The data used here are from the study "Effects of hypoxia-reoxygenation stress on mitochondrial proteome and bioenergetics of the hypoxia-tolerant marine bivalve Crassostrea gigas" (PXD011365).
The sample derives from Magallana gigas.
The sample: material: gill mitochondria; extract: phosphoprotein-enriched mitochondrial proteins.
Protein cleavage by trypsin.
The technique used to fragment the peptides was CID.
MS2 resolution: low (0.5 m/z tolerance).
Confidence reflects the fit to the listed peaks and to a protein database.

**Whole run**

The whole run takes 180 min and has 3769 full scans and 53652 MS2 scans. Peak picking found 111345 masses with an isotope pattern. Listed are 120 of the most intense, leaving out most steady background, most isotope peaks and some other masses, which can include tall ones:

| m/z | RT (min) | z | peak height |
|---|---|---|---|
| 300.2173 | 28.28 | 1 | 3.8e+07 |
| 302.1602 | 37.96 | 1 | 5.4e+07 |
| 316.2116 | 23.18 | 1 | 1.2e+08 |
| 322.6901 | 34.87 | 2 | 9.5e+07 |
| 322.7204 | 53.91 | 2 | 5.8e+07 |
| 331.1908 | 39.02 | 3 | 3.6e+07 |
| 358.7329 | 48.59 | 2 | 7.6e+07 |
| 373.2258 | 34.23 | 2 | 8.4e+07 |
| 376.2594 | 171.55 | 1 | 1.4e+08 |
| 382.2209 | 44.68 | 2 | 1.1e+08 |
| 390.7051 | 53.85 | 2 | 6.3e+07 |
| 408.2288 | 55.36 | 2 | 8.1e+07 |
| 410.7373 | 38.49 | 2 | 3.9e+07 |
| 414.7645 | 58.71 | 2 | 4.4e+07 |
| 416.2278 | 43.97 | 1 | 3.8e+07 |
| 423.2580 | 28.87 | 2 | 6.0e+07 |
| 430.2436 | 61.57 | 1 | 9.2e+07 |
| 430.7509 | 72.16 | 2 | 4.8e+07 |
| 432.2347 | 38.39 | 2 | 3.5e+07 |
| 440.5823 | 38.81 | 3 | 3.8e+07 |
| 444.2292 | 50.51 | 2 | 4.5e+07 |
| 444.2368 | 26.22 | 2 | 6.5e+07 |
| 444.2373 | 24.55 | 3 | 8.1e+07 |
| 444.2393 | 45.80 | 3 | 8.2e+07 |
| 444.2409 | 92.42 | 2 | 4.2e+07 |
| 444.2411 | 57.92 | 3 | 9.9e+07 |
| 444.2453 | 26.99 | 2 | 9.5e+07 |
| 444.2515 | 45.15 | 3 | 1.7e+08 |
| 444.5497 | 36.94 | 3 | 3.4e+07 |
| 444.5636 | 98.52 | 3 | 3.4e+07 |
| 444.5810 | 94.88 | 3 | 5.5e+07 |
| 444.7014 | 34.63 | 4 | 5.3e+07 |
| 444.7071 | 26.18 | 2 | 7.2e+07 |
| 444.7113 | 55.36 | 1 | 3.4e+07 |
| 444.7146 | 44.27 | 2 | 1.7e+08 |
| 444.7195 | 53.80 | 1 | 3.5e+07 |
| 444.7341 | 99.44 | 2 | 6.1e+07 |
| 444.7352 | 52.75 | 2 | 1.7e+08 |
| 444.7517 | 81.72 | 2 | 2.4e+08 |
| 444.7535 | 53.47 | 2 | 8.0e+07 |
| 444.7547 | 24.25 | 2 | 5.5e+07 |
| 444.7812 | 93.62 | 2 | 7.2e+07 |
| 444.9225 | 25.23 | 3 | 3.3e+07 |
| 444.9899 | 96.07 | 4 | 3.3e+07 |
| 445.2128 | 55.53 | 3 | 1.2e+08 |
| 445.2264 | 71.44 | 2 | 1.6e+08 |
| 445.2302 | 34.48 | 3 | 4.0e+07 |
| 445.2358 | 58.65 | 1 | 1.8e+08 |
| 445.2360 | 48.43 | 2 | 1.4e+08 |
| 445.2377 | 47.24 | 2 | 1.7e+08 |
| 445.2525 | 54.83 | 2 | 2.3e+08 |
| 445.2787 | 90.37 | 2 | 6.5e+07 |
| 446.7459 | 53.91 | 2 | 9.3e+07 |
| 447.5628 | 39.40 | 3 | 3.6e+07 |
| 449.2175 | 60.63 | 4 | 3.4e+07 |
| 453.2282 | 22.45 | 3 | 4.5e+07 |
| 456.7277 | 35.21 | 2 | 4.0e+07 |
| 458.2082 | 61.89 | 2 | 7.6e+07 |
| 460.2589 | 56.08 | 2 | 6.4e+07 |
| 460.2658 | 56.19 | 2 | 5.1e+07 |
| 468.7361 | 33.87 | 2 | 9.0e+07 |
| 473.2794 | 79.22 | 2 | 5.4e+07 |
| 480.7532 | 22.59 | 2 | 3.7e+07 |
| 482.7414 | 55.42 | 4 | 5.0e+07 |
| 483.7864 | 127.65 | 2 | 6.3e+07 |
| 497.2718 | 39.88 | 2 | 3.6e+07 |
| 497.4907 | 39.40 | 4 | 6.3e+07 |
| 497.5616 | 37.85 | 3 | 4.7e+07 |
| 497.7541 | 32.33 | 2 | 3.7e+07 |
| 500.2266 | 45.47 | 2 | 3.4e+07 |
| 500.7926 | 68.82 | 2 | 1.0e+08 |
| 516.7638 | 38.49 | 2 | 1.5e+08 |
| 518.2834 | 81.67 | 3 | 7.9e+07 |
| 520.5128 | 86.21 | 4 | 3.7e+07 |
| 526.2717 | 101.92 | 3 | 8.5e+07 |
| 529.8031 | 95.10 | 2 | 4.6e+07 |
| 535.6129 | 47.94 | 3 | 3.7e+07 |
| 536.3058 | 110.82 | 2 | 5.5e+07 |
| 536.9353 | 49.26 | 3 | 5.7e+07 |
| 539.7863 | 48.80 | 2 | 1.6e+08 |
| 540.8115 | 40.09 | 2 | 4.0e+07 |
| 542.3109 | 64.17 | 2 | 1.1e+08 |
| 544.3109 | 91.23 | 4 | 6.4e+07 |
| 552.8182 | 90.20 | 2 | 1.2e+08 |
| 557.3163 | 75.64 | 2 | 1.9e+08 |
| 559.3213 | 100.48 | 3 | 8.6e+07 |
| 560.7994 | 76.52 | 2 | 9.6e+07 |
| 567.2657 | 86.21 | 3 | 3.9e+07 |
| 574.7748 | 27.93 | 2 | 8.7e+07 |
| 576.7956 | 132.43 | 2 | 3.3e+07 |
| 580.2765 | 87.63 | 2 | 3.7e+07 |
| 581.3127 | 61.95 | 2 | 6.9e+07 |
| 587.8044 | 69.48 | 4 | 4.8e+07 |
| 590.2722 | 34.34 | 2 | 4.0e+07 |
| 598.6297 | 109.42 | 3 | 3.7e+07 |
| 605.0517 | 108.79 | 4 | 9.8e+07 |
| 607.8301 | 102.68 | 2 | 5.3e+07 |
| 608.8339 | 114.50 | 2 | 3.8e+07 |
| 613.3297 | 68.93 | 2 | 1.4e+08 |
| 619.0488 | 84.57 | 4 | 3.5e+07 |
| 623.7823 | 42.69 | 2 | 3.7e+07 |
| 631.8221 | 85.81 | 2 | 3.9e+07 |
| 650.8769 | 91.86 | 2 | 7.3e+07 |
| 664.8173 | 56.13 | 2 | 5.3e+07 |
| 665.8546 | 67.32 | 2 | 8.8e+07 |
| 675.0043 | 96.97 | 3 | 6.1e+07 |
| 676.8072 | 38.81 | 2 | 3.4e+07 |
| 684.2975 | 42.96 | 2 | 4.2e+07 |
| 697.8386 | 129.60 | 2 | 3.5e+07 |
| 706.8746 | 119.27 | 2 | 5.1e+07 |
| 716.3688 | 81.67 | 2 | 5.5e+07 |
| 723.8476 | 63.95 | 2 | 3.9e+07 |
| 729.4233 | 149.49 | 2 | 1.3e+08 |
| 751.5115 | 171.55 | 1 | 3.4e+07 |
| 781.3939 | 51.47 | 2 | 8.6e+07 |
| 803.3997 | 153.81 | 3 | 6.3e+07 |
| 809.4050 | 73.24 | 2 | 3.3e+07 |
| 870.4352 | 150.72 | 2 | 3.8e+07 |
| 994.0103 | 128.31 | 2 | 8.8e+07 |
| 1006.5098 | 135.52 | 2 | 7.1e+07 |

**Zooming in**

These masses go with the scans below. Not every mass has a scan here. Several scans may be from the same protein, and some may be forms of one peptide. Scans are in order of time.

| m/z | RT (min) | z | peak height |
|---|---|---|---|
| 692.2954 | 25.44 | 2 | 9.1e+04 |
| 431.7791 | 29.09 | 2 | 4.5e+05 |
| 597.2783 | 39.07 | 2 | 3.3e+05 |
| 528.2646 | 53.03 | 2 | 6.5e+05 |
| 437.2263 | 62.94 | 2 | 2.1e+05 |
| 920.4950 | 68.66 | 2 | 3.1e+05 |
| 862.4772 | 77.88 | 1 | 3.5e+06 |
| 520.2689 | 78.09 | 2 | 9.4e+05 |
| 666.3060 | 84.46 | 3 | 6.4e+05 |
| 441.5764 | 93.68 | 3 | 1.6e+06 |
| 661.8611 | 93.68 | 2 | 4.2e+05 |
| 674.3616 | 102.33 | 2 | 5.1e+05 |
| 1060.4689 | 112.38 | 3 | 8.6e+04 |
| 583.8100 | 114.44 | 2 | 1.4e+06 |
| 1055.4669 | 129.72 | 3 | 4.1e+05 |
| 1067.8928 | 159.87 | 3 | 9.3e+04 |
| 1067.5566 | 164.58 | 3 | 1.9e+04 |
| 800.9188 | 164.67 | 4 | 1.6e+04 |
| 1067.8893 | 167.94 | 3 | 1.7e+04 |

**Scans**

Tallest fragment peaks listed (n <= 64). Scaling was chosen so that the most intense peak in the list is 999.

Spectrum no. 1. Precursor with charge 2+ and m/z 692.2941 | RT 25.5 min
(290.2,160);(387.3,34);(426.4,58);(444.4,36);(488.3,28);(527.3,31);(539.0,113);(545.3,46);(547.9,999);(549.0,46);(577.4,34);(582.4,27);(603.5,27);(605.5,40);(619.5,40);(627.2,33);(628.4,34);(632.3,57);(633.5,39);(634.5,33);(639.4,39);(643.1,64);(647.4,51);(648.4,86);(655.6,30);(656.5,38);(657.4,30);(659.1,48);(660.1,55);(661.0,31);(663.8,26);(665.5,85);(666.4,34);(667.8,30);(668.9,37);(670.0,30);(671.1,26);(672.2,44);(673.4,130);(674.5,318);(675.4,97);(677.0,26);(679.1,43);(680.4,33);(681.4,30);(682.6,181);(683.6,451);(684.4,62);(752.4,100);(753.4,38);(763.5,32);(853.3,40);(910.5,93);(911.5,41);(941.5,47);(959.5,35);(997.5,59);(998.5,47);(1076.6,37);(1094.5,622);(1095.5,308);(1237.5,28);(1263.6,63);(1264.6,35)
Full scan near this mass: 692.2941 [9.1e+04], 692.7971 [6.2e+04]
Ions assigned: 665.5 y6, 752.4 y7, 910.5 y9, 997.5 y10, 1094.5 y11, 547.9 y11++, 605.5 y12++, 290.2 b2, 387.3 b3, 632.3 b6, 1237.5 b12, 488.3 y5-NH3, 647.4 y6-H2O, 648.4 y6-NH3, 1076.6 y11-H2O, 539.0 y11-H2O++, 683.6 p-H2O++, 666.4 y6 M+1, 753.4 y7 M+1, 911.5 y9 M+1, 998.5 y10 M+1, 1095.5 y11 M+1
Candidate peptides: {"C(pam)DPSGTSC(cam)STGIK": "90%"}

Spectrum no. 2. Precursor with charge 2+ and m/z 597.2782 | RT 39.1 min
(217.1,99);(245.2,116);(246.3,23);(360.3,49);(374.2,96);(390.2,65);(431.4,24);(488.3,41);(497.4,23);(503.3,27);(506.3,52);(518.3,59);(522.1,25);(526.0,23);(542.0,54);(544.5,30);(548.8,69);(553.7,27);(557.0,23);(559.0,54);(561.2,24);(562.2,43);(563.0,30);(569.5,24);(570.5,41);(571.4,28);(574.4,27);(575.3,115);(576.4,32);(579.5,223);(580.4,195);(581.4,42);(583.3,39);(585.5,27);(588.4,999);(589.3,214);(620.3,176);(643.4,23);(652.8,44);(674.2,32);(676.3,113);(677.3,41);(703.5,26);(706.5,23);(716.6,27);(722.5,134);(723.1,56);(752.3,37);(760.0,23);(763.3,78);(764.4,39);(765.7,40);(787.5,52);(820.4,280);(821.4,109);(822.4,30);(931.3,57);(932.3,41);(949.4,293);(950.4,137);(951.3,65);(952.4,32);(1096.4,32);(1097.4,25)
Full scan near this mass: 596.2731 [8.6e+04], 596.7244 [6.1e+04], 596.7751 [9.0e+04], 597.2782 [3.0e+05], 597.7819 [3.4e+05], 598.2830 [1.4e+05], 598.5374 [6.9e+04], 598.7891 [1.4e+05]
Ions assigned: 360.3 y4, 488.3 y5, 575.3 y6, 676.3 y7, 763.3 y8, 820.4 y9, 949.4 y10, 548.8 y11++, 245.2 b2, 374.2 b3, 431.4 b4, 518.3 b5, 217.1 a2, 588.4 p-H2O++, 576.4 y6 M+1, 677.3 y7 M+1, 764.4 y8 M+1, 821.4 y9 M+1, 950.4 y10 M+1
Candidate peptides: {"PFEGSTSQGGAR": "99%"}

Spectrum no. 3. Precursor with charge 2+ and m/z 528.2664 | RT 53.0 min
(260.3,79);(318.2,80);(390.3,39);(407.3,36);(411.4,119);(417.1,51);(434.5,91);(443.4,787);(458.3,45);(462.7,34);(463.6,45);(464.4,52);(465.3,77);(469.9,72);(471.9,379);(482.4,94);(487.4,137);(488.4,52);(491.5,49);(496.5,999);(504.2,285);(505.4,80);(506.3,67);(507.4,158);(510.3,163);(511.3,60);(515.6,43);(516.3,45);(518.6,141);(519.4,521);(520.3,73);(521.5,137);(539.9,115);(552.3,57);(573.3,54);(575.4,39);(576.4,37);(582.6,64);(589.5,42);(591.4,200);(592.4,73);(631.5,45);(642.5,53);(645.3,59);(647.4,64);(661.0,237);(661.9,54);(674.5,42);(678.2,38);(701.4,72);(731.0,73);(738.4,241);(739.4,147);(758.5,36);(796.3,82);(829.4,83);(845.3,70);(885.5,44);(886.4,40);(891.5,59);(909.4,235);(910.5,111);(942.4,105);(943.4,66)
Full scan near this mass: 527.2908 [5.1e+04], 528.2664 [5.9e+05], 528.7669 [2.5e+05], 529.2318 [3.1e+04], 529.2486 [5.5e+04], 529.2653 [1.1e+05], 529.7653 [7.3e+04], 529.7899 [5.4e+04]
Ions assigned: 260.3 y2, 407.3 y3, 504.2 y4, 591.4 y5, 738.4 y6, 885.5 y7, 443.4 y7++, 942.4 y8, 471.9 y8++, 318.2 b3, 465.3 b4, 552.3 b5, 796.3 b7, 909.4 b8, 390.3 y3-NH3, 573.3 y5-H2O, 891.5 b8-H2O, 519.4 p-H2O++, 505.4 y4 M+1, 592.4 y5 M+1, 739.4 y6 M+1, 910.5 b8 M+1, 943.4 y8 M+1
Candidate peptides: {"LGM(ox)M(ox)SPFIK": "99%"}

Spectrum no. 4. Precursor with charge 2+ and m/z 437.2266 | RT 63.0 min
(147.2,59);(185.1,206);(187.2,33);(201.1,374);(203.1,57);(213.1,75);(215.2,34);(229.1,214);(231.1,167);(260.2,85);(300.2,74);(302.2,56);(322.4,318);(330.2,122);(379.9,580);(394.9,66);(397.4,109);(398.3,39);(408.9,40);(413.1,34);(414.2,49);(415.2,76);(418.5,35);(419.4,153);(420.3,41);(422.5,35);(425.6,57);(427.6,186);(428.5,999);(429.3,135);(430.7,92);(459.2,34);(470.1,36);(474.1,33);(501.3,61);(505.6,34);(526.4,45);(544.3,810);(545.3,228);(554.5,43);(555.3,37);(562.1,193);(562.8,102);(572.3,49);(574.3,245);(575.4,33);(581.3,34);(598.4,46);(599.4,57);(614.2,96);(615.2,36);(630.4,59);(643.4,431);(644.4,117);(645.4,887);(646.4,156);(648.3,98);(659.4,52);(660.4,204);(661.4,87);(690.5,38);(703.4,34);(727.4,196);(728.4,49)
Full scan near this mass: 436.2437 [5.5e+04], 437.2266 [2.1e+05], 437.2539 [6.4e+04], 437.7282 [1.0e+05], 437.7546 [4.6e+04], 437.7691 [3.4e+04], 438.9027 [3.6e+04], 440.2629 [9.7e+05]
Ions assigned: 147.2 y1, 260.2 y2, 397.4 y3, 544.3 y4, 643.4 y5, 322.4 y5++, 379.9 y6++, 231.1 b2, 330.2 b3, 614.2 b5, 727.4 b6, 213.1 b2-H2O, 459.2 b4-H2O, 203.1 a2, 302.2 a3, 428.5 p-H2O++, 398.3 y3 M+1, 545.3 y4 M+1, 615.2 b5 M+1, 644.4 y5 M+1, 728.4 b6 M+1
Candidate peptides: {"DDVFHLK": "99%"}

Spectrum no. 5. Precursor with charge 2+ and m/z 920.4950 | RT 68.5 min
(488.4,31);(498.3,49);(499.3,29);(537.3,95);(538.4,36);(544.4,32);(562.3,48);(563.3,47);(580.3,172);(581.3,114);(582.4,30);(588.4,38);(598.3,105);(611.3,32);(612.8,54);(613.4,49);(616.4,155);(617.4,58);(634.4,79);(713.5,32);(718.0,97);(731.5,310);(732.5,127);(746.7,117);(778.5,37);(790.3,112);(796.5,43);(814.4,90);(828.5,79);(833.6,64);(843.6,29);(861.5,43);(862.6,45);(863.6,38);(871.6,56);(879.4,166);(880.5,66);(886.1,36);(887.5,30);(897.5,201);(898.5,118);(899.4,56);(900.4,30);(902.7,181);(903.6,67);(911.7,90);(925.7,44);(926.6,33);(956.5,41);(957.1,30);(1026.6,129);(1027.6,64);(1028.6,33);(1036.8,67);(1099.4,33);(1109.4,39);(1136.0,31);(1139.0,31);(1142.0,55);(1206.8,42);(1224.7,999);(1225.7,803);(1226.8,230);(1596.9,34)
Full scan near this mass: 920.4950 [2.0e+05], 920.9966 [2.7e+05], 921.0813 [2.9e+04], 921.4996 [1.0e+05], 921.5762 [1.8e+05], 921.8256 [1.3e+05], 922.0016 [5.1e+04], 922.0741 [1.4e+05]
Ions assigned: 537.3 y5, 634.4 y6, 731.5 y7, 828.5 y8, 925.7 y9, 1026.6 y10, 1224.7 y12, 718.0 y14++, 746.7 y15++, 790.3 y16++, 833.6 y17++, 616.4 b7, 814.4 b9, 1596.9 b17, 598.3 b7-H2O, 796.5 b9-H2O, 897.5 b10-H2O, 588.4 a7, 887.5 a10, 911.7 p-H2O++, 538.4 y5 M+1, 732.5 y7 M+1, 898.5 b10-H2O M+1, 926.6 y9 M+1, 1027.6 y10 M+1, 1225.7 y12 M+1
Candidate peptides: {"SSSSGPIPTTPPPPPPVPK": "99%"}

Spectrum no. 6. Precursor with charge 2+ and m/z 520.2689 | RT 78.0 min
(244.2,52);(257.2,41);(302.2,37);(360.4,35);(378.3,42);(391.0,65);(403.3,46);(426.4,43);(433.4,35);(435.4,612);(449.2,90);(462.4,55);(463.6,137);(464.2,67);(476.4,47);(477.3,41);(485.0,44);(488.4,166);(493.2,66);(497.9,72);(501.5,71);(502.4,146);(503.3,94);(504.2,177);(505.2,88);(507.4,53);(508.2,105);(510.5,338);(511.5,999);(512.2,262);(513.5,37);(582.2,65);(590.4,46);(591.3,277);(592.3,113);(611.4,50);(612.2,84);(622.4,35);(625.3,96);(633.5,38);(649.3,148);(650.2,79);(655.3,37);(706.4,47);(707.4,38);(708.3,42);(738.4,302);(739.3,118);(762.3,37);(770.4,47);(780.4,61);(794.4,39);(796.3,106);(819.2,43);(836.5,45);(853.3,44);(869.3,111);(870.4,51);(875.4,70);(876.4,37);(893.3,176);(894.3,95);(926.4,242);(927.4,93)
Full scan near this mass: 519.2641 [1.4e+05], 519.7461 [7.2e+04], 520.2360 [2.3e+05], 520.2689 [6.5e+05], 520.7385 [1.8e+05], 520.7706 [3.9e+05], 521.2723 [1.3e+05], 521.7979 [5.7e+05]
Against scan 3, this peptide measures about 15.99 Da lighter. Shared peaks include scan 3's y4, y5 and y6. Shifted by that mass: scan 3's b3 to 302.2, b4 to 449.2, b7 to 780.4, b8 to 893.3, y7 to 869.3.
Ions assigned: 504.2 y4, 591.3 y5, 738.4 y6, 869.3 y7, 435.4 y7++, 926.4 y8, 463.6 y8++, 302.2 b3, 449.2 b4, 780.4 b7, 893.3 b8, 762.3 b7-H2O, 875.4 b8-H2O, 508.2 a5, 511.5 p-H2O++, 512.2 p-NH3++, 592.3 y5 M+1, 739.3 y6 M+1, 870.4 y7 M+1, 876.4 b8-H2O M+1, 894.3 b8 M+1, 927.4 y8 M+1
Candidate peptides: {"LGMM(ox)SPFIK": "98%"}

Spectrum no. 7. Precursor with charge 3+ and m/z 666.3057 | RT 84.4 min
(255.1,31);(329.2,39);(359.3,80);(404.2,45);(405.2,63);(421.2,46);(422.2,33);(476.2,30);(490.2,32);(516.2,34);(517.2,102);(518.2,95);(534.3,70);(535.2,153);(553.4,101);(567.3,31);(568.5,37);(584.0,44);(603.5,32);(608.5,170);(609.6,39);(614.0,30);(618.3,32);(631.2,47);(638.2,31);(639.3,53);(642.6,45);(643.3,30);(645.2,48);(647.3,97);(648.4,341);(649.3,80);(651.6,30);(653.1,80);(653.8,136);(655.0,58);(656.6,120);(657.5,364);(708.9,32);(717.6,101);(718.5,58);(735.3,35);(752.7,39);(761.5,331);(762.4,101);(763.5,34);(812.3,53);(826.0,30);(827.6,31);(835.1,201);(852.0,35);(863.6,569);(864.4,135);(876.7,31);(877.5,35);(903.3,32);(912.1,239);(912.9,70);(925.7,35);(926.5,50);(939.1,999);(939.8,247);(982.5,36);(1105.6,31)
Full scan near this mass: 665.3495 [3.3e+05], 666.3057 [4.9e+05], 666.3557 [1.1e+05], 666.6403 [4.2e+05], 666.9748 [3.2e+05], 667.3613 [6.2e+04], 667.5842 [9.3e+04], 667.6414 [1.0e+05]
Ions assigned: 618.3 y4, 1105.6 y9, 553.4 y9++, 653.8 y11++, 761.5 y13++, 835.1 y14++, 863.6 y15++, 912.1 y16++, 608.5 y16+++, 329.2 b3, 476.2 b4, 490.2 b9++, 535.2 a5, 717.6 y5 or y12++
Candidate peptides: {"C(pam)PGFSESISEGDVRWEK": "90%"}

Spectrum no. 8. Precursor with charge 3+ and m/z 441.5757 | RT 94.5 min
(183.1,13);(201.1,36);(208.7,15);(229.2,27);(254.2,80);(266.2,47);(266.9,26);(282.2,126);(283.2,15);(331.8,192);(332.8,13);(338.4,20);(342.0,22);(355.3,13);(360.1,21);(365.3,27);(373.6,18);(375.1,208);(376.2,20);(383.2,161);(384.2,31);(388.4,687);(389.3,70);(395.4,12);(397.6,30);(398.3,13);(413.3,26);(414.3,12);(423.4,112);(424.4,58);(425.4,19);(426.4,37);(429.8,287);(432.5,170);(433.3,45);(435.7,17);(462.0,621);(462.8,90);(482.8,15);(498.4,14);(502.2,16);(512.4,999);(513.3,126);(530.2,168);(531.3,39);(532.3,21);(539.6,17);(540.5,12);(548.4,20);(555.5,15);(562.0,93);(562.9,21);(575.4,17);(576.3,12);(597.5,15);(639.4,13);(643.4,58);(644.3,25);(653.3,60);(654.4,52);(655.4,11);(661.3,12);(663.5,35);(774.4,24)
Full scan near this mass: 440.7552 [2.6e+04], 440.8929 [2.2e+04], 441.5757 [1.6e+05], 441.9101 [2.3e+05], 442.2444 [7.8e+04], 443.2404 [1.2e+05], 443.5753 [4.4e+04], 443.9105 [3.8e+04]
Ions assigned: 331.8 y5++, 388.4 y6++, 462.0 y7++, 512.4 y8++, 562.0 y9++, 375.1 y9+++, 201.1 b2, 282.2 b3-H2O, 383.2 b4-H2O, 530.2 b5-H2O, 643.4 b6-H2O, 774.4 b7-H2O, 384.2 b4-H2O M+1, 644.3 b6-H2O M+1
Candidate peptides: {"EAVTFLMDIKR": "99%"}

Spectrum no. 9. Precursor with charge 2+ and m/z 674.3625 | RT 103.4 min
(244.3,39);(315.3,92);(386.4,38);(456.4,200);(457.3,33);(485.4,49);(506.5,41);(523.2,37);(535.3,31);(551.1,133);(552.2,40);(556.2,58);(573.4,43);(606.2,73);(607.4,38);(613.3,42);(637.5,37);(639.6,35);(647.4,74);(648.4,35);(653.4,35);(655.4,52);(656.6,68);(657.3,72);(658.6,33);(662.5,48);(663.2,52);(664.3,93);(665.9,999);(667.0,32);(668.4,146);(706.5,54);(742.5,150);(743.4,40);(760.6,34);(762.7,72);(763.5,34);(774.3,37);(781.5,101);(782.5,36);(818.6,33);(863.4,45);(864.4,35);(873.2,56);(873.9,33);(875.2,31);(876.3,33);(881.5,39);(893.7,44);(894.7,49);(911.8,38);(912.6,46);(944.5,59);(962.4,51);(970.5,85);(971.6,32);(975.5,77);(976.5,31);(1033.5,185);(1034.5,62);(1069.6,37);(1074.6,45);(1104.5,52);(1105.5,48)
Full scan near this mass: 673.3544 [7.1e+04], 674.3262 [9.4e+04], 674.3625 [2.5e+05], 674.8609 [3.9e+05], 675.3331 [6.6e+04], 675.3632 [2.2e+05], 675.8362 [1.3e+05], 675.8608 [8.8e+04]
Ions assigned: 244.3 y2, 315.3 y3, 485.4 y5, 556.2 y6, 655.4 y7, 742.5 y8, 970.5 y10, 1069.6 y11, 606.2 b5, 863.4 b8, 962.4 b9, 1033.5 b10, 1104.5 b11, 774.3 b7-H2O, 944.5 b9-H2O, 607.4 b5 M+1, 743.4 y8 M+1, 971.6 y10 M+1, 1034.5 b10 M+1
Candidate peptides: {"DYVDISVAVAAPK": "99%"}

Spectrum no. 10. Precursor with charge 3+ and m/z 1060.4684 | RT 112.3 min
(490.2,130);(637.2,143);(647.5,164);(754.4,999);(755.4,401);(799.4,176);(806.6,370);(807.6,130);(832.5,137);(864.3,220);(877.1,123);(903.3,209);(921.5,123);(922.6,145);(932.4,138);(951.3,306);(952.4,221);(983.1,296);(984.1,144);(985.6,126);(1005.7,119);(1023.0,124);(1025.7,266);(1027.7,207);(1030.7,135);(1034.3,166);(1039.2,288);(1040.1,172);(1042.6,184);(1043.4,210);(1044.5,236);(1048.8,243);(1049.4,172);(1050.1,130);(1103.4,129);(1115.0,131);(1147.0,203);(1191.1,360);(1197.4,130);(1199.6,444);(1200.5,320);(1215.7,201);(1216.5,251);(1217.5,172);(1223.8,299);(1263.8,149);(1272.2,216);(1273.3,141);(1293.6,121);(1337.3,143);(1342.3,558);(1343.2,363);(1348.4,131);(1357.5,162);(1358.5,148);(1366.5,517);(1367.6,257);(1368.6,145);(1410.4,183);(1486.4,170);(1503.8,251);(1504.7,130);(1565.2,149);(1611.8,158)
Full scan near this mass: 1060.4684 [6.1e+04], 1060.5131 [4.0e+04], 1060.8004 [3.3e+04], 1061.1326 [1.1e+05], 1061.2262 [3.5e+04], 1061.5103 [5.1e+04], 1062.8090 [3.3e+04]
Ions assigned: 490.2 y3, 637.2 y4, 864.3 y6, 951.3 y7, 1197.4 y9, 1357.5 y10, 1486.4 y11, 1039.2 y16++, 1103.4 b10, 1216.5 b11, 1049.4 b18++, 1115.0 b19++, 1215.7 b21++, 1272.2 b22++, 1410.4 b24++, 1199.6 b11-NH3, 952.4 y7 M+1, 1200.5 b11-NH3 M+1, 1217.5 b11 M+1, 1358.5 y10 M+1
Candidate peptides: {"LKESQNTC(cam)AALTTFQEC(cam)DMSNLM(ox)EWR": "99%"}

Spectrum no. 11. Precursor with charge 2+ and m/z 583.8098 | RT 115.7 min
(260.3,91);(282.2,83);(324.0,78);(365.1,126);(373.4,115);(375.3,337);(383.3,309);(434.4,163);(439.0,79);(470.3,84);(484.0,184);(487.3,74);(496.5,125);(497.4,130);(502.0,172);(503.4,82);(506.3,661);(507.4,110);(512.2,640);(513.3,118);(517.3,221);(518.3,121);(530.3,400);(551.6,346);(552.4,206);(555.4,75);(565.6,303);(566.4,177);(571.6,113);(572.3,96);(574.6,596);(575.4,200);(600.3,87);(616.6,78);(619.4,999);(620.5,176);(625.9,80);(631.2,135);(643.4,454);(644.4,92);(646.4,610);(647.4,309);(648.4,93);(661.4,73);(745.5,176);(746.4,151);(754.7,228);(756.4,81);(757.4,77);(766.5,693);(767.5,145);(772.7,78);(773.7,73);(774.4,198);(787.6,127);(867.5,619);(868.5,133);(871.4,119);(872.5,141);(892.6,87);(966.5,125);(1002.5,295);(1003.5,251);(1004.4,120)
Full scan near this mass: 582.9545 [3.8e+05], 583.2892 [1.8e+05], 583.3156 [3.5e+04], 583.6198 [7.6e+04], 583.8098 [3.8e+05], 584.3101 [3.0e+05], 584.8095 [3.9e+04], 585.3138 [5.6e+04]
Ions assigned: 260.3 y2, 375.3 y3, 506.3 y4, 619.4 y5, 766.5 y6, 867.5 y7, 434.4 y7++, 966.5 y8, 484.0 y8++, 661.4 b6, 282.2 b3-H2O, 383.3 b4-H2O, 530.3 b5-H2O, 643.4 b6-H2O, 774.4 b7-H2O, 1002.5 b9-H2O, 574.6 p-H2O++, 507.4 y4 M+1, 620.5 y5 M+1, 644.4 b6-H2O M+1, 767.5 y6 M+1, 868.5 y7 M+1
Candidate peptides: {"EAVTFLMDIK": "99%"}

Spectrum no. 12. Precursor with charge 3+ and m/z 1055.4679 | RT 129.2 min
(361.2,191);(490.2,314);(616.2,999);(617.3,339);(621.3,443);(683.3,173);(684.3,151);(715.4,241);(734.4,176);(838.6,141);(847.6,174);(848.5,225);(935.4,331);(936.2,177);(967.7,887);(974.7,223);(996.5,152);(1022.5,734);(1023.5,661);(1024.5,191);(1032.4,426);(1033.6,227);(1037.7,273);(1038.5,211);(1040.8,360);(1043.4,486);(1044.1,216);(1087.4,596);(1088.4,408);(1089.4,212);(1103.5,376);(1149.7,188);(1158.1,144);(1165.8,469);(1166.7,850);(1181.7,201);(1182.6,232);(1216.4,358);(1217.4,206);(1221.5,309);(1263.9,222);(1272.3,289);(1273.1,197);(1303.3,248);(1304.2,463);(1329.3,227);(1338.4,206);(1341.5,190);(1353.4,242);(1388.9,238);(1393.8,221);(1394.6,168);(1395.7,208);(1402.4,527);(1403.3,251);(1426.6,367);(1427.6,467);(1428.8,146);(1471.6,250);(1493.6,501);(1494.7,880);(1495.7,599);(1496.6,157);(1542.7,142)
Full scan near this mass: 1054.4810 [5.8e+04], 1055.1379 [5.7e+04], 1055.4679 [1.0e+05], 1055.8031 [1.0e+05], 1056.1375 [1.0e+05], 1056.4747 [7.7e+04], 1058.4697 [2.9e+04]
Ions assigned: 361.2 y2, 490.2 y3, 621.3 y4, 734.4 y5, 848.5 y6, 935.4 y7, 1341.5 y10, 974.7 y15++, 1353.4 y22++, 1032.4 b9, 1103.5 b10, 847.6 b15++, 1272.3 b22++, 1402.4 b24++, 683.3 b6-NH3, 838.6 b15-H2O++, 1149.7 b20-H2O++, 936.2 y7 M+1
Candidate peptides: {"LKESQNTC(cam)AALTTFQEC(cam)DMSNLMEWR with an M+1 precursor": "55%", "LKESQNTC(cam)AALTTFQ(deam)EC(cam)DMSNLMEWR": "20%", "none of these": "25%"}

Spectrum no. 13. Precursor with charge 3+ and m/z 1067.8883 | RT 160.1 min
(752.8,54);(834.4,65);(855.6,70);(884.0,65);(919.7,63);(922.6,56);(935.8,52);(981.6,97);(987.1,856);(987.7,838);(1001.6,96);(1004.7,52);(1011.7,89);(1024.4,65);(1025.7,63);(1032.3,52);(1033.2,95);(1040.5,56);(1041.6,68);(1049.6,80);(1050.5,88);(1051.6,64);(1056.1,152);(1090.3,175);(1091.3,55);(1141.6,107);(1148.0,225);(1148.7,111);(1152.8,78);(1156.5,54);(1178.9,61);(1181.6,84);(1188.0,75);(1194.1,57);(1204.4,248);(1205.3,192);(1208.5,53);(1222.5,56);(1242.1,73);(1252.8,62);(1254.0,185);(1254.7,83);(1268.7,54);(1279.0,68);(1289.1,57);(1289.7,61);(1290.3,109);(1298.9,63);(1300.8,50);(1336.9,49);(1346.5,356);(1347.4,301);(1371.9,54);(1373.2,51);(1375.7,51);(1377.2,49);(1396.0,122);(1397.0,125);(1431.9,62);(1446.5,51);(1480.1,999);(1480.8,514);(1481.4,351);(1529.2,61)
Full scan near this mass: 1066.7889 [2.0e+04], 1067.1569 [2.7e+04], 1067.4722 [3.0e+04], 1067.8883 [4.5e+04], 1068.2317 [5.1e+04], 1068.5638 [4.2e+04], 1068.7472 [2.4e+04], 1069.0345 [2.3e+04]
Ions assigned: 855.6 y9, 1090.3 y20++, 1148.0 y21++, 1204.4 y22++, 1254.0 y23++, 1289.7 y24++, 1346.5 y25++, 1396.0 y26++, 1431.9 y27++, 987.1 y28+++ or b28+++, 1480.1 y28++ or b28++
Candidate peptides: {"NQPAVNAVIDGN(deam)EIVYRDYVDISVAVAAPK": "50%", "none of these": "50%"}

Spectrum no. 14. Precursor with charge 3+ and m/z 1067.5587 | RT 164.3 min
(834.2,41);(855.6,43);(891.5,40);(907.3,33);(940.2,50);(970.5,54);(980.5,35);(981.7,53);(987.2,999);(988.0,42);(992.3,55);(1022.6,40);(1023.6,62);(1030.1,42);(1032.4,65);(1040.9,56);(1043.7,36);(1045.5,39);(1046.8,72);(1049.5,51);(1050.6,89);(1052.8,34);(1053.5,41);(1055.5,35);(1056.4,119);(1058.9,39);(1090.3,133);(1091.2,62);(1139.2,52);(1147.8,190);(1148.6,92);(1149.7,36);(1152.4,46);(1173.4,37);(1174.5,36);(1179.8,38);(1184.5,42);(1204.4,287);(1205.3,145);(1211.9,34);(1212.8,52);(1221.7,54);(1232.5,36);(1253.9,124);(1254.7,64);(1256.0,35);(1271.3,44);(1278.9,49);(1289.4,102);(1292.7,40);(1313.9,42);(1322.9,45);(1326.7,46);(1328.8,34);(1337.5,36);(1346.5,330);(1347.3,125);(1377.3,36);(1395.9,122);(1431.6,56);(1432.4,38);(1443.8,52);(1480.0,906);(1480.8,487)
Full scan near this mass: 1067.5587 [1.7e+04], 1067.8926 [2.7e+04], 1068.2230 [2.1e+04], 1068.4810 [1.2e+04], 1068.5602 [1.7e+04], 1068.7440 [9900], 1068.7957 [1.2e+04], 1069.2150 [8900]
Ions assigned: 855.6 y9, 970.5 y10, 1090.3 y20++, 1147.8 y21++, 1204.4 y22++, 1253.9 y23++, 1289.4 y24++, 1346.5 y25++, 1395.9 y26++, 1480.0 y28++, 987.2 y28+++, 1022.6 b10
Candidate peptides: {"NQPAVNAVIDGNEIVYRDYVDISVAVAAPK": "99%"}

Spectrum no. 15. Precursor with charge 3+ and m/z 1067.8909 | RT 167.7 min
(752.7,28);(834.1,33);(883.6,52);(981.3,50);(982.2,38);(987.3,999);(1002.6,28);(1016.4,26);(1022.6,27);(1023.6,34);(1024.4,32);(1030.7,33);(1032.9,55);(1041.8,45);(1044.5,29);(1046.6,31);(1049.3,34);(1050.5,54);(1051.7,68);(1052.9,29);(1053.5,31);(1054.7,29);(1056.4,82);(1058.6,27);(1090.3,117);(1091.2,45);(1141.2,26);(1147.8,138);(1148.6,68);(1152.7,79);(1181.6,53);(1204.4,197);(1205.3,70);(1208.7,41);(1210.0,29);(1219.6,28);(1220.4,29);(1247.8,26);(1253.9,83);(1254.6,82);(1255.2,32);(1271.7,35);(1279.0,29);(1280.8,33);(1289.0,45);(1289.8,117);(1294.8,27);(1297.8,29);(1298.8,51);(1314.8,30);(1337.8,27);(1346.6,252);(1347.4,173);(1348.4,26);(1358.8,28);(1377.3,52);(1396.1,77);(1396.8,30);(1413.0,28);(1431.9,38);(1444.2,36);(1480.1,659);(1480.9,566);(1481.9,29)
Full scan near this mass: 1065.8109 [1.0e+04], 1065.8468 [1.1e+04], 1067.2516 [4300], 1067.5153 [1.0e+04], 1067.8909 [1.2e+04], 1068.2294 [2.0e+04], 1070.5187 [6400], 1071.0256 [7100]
Ions assigned: 883.6 y16++, 1090.3 y20++, 1147.8 y21++, 1204.4 y22++, 1253.9 y23++, 1346.6 y25++, 1480.1 y28++, 987.3 y28+++, 1022.6 b10
Candidate peptides: {"NQPAVNAVIDGNEIVYRDYVDISVAVAAPK with an M+1 precursor": "45%", "NQPAVNAVIDGN(deam)EIVYRDYVDISVAVAAPK": "20%", "NQPAVN(deam)AVIDGNEIVYRDYVDISVAVAAPK": "20%", "none of these": "15%"}

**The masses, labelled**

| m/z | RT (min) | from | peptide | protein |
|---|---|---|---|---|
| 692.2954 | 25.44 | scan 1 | C(pam)DPSGTSC(cam)STGIK | ATP-dependent 6-phosphofructokinase (A0A8W8NW87) |
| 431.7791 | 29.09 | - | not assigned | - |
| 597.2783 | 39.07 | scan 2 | PFEGSTSQGGAR | Dihydrolipoyllysine-residue succinyltransferase component of 2-oxoglutarate dehydrogenase complex, mitochondrial (A0A8W8I7C5) |
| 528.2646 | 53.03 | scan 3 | LGM(ox)M(ox)SPFIK | Dihydrolipoyllysine-residue succinyltransferase component of 2-oxoglutarate dehydrogenase complex, mitochondrial (A0A8W8I7C5) |
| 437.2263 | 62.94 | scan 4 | DDVFHLK | ATP-dependent 6-phosphofructokinase (A0A8W8NW87) |
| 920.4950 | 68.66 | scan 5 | SSSSGPIPTTPPPPPPVPK | Dihydrolipoyllysine-residue succinyltransferase component of 2-oxoglutarate dehydrogenase complex, mitochondrial (A0A8W8I7C5) |
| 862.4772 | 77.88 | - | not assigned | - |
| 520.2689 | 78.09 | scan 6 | LGMM(ox)SPFIK | Dihydrolipoyllysine-residue succinyltransferase component of 2-oxoglutarate dehydrogenase complex, mitochondrial (A0A8W8I7C5) |
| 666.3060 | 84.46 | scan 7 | C(pam)PGFSESISEGDVRWEK | Dihydrolipoyllysine-residue succinyltransferase component of 2-oxoglutarate dehydrogenase complex, mitochondrial (A0A8W8I7C5) |
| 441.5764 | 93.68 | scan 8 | EAVTFLMDIKR | Dihydrolipoyllysine-residue succinyltransferase component of 2-oxoglutarate dehydrogenase complex, mitochondrial (A0A8W8I7C5) |
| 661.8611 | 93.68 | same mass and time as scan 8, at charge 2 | EAVTFLMDIKR | Dihydrolipoyllysine-residue succinyltransferase component of 2-oxoglutarate dehydrogenase complex, mitochondrial (A0A8W8I7C5) |
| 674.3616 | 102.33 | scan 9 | DYVDISVAVAAPK | Dihydrolipoyllysine-residue succinyltransferase component of 2-oxoglutarate dehydrogenase complex, mitochondrial (A0A8W8I7C5) |
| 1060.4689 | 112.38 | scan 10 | LKESQNTC(cam)AALTTFQEC(cam)DMSNLM(ox)EWR | Dihydrolipoyllysine-residue succinyltransferase component of 2-oxoglutarate dehydrogenase complex, mitochondrial (A0A8W8I7C5) |
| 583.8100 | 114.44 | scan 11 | EAVTFLMDIK | Dihydrolipoyllysine-residue succinyltransferase component of 2-oxoglutarate dehydrogenase complex, mitochondrial (A0A8W8I7C5) |
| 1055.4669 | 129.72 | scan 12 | LKESQNTC(cam)AALTTFQEC(cam)DMSNLMEWR with an M+1 precursor (uncertain) | Dihydrolipoyllysine-residue succinyltransferase component of 2-oxoglutarate dehydrogenase complex, mitochondrial (A0A8W8I7C5), if the peptide is right |
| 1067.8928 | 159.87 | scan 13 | NQPAVNAVIDGN(deam)EIVYRDYVDISVAVAAPK (uncertain) | Dihydrolipoyllysine-residue succinyltransferase component of 2-oxoglutarate dehydrogenase complex, mitochondrial (A0A8W8I7C5), if the peptide is right |
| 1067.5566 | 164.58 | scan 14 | NQPAVNAVIDGNEIVYRDYVDISVAVAAPK | Dihydrolipoyllysine-residue succinyltransferase component of 2-oxoglutarate dehydrogenase complex, mitochondrial (A0A8W8I7C5) |
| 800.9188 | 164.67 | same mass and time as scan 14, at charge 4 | NQPAVNAVIDGNEIVYRDYVDISVAVAAPK | Dihydrolipoyllysine-residue succinyltransferase component of 2-oxoglutarate dehydrogenase complex, mitochondrial (A0A8W8I7C5) |
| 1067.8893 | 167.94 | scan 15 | NQPAVNAVIDGNEIVYRDYVDISVAVAAPK with an M+1 precursor (modification uncertain) | Dihydrolipoyllysine-residue succinyltransferase component of 2-oxoglutarate dehydrogenase complex, mitochondrial (A0A8W8I7C5) |

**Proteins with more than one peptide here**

- Scans 1 and 4: 2 peptides of ATP-dependent 6-phosphofructokinase (A0A8W8NW87, Magallana gigas). These scans cover residues 434-446 and 659-665 of its 832 residues.
- Scans 2, 3, 5, 6, 7, 8, 9, 10, 11, 14 and 15: 9 peptides of Dihydrolipoyllysine-residue succinyltransferase component of 2-oxoglutarate dehydrogenase complex, mitochondrial (A0A8W8I7C5, Magallana gigas). These scans cover residues 111-127, 217-235, 250-261, 279-304, 319-327, 335-364 and 470-480 of its 492 residues. Scans 12 and 13 may belong here too.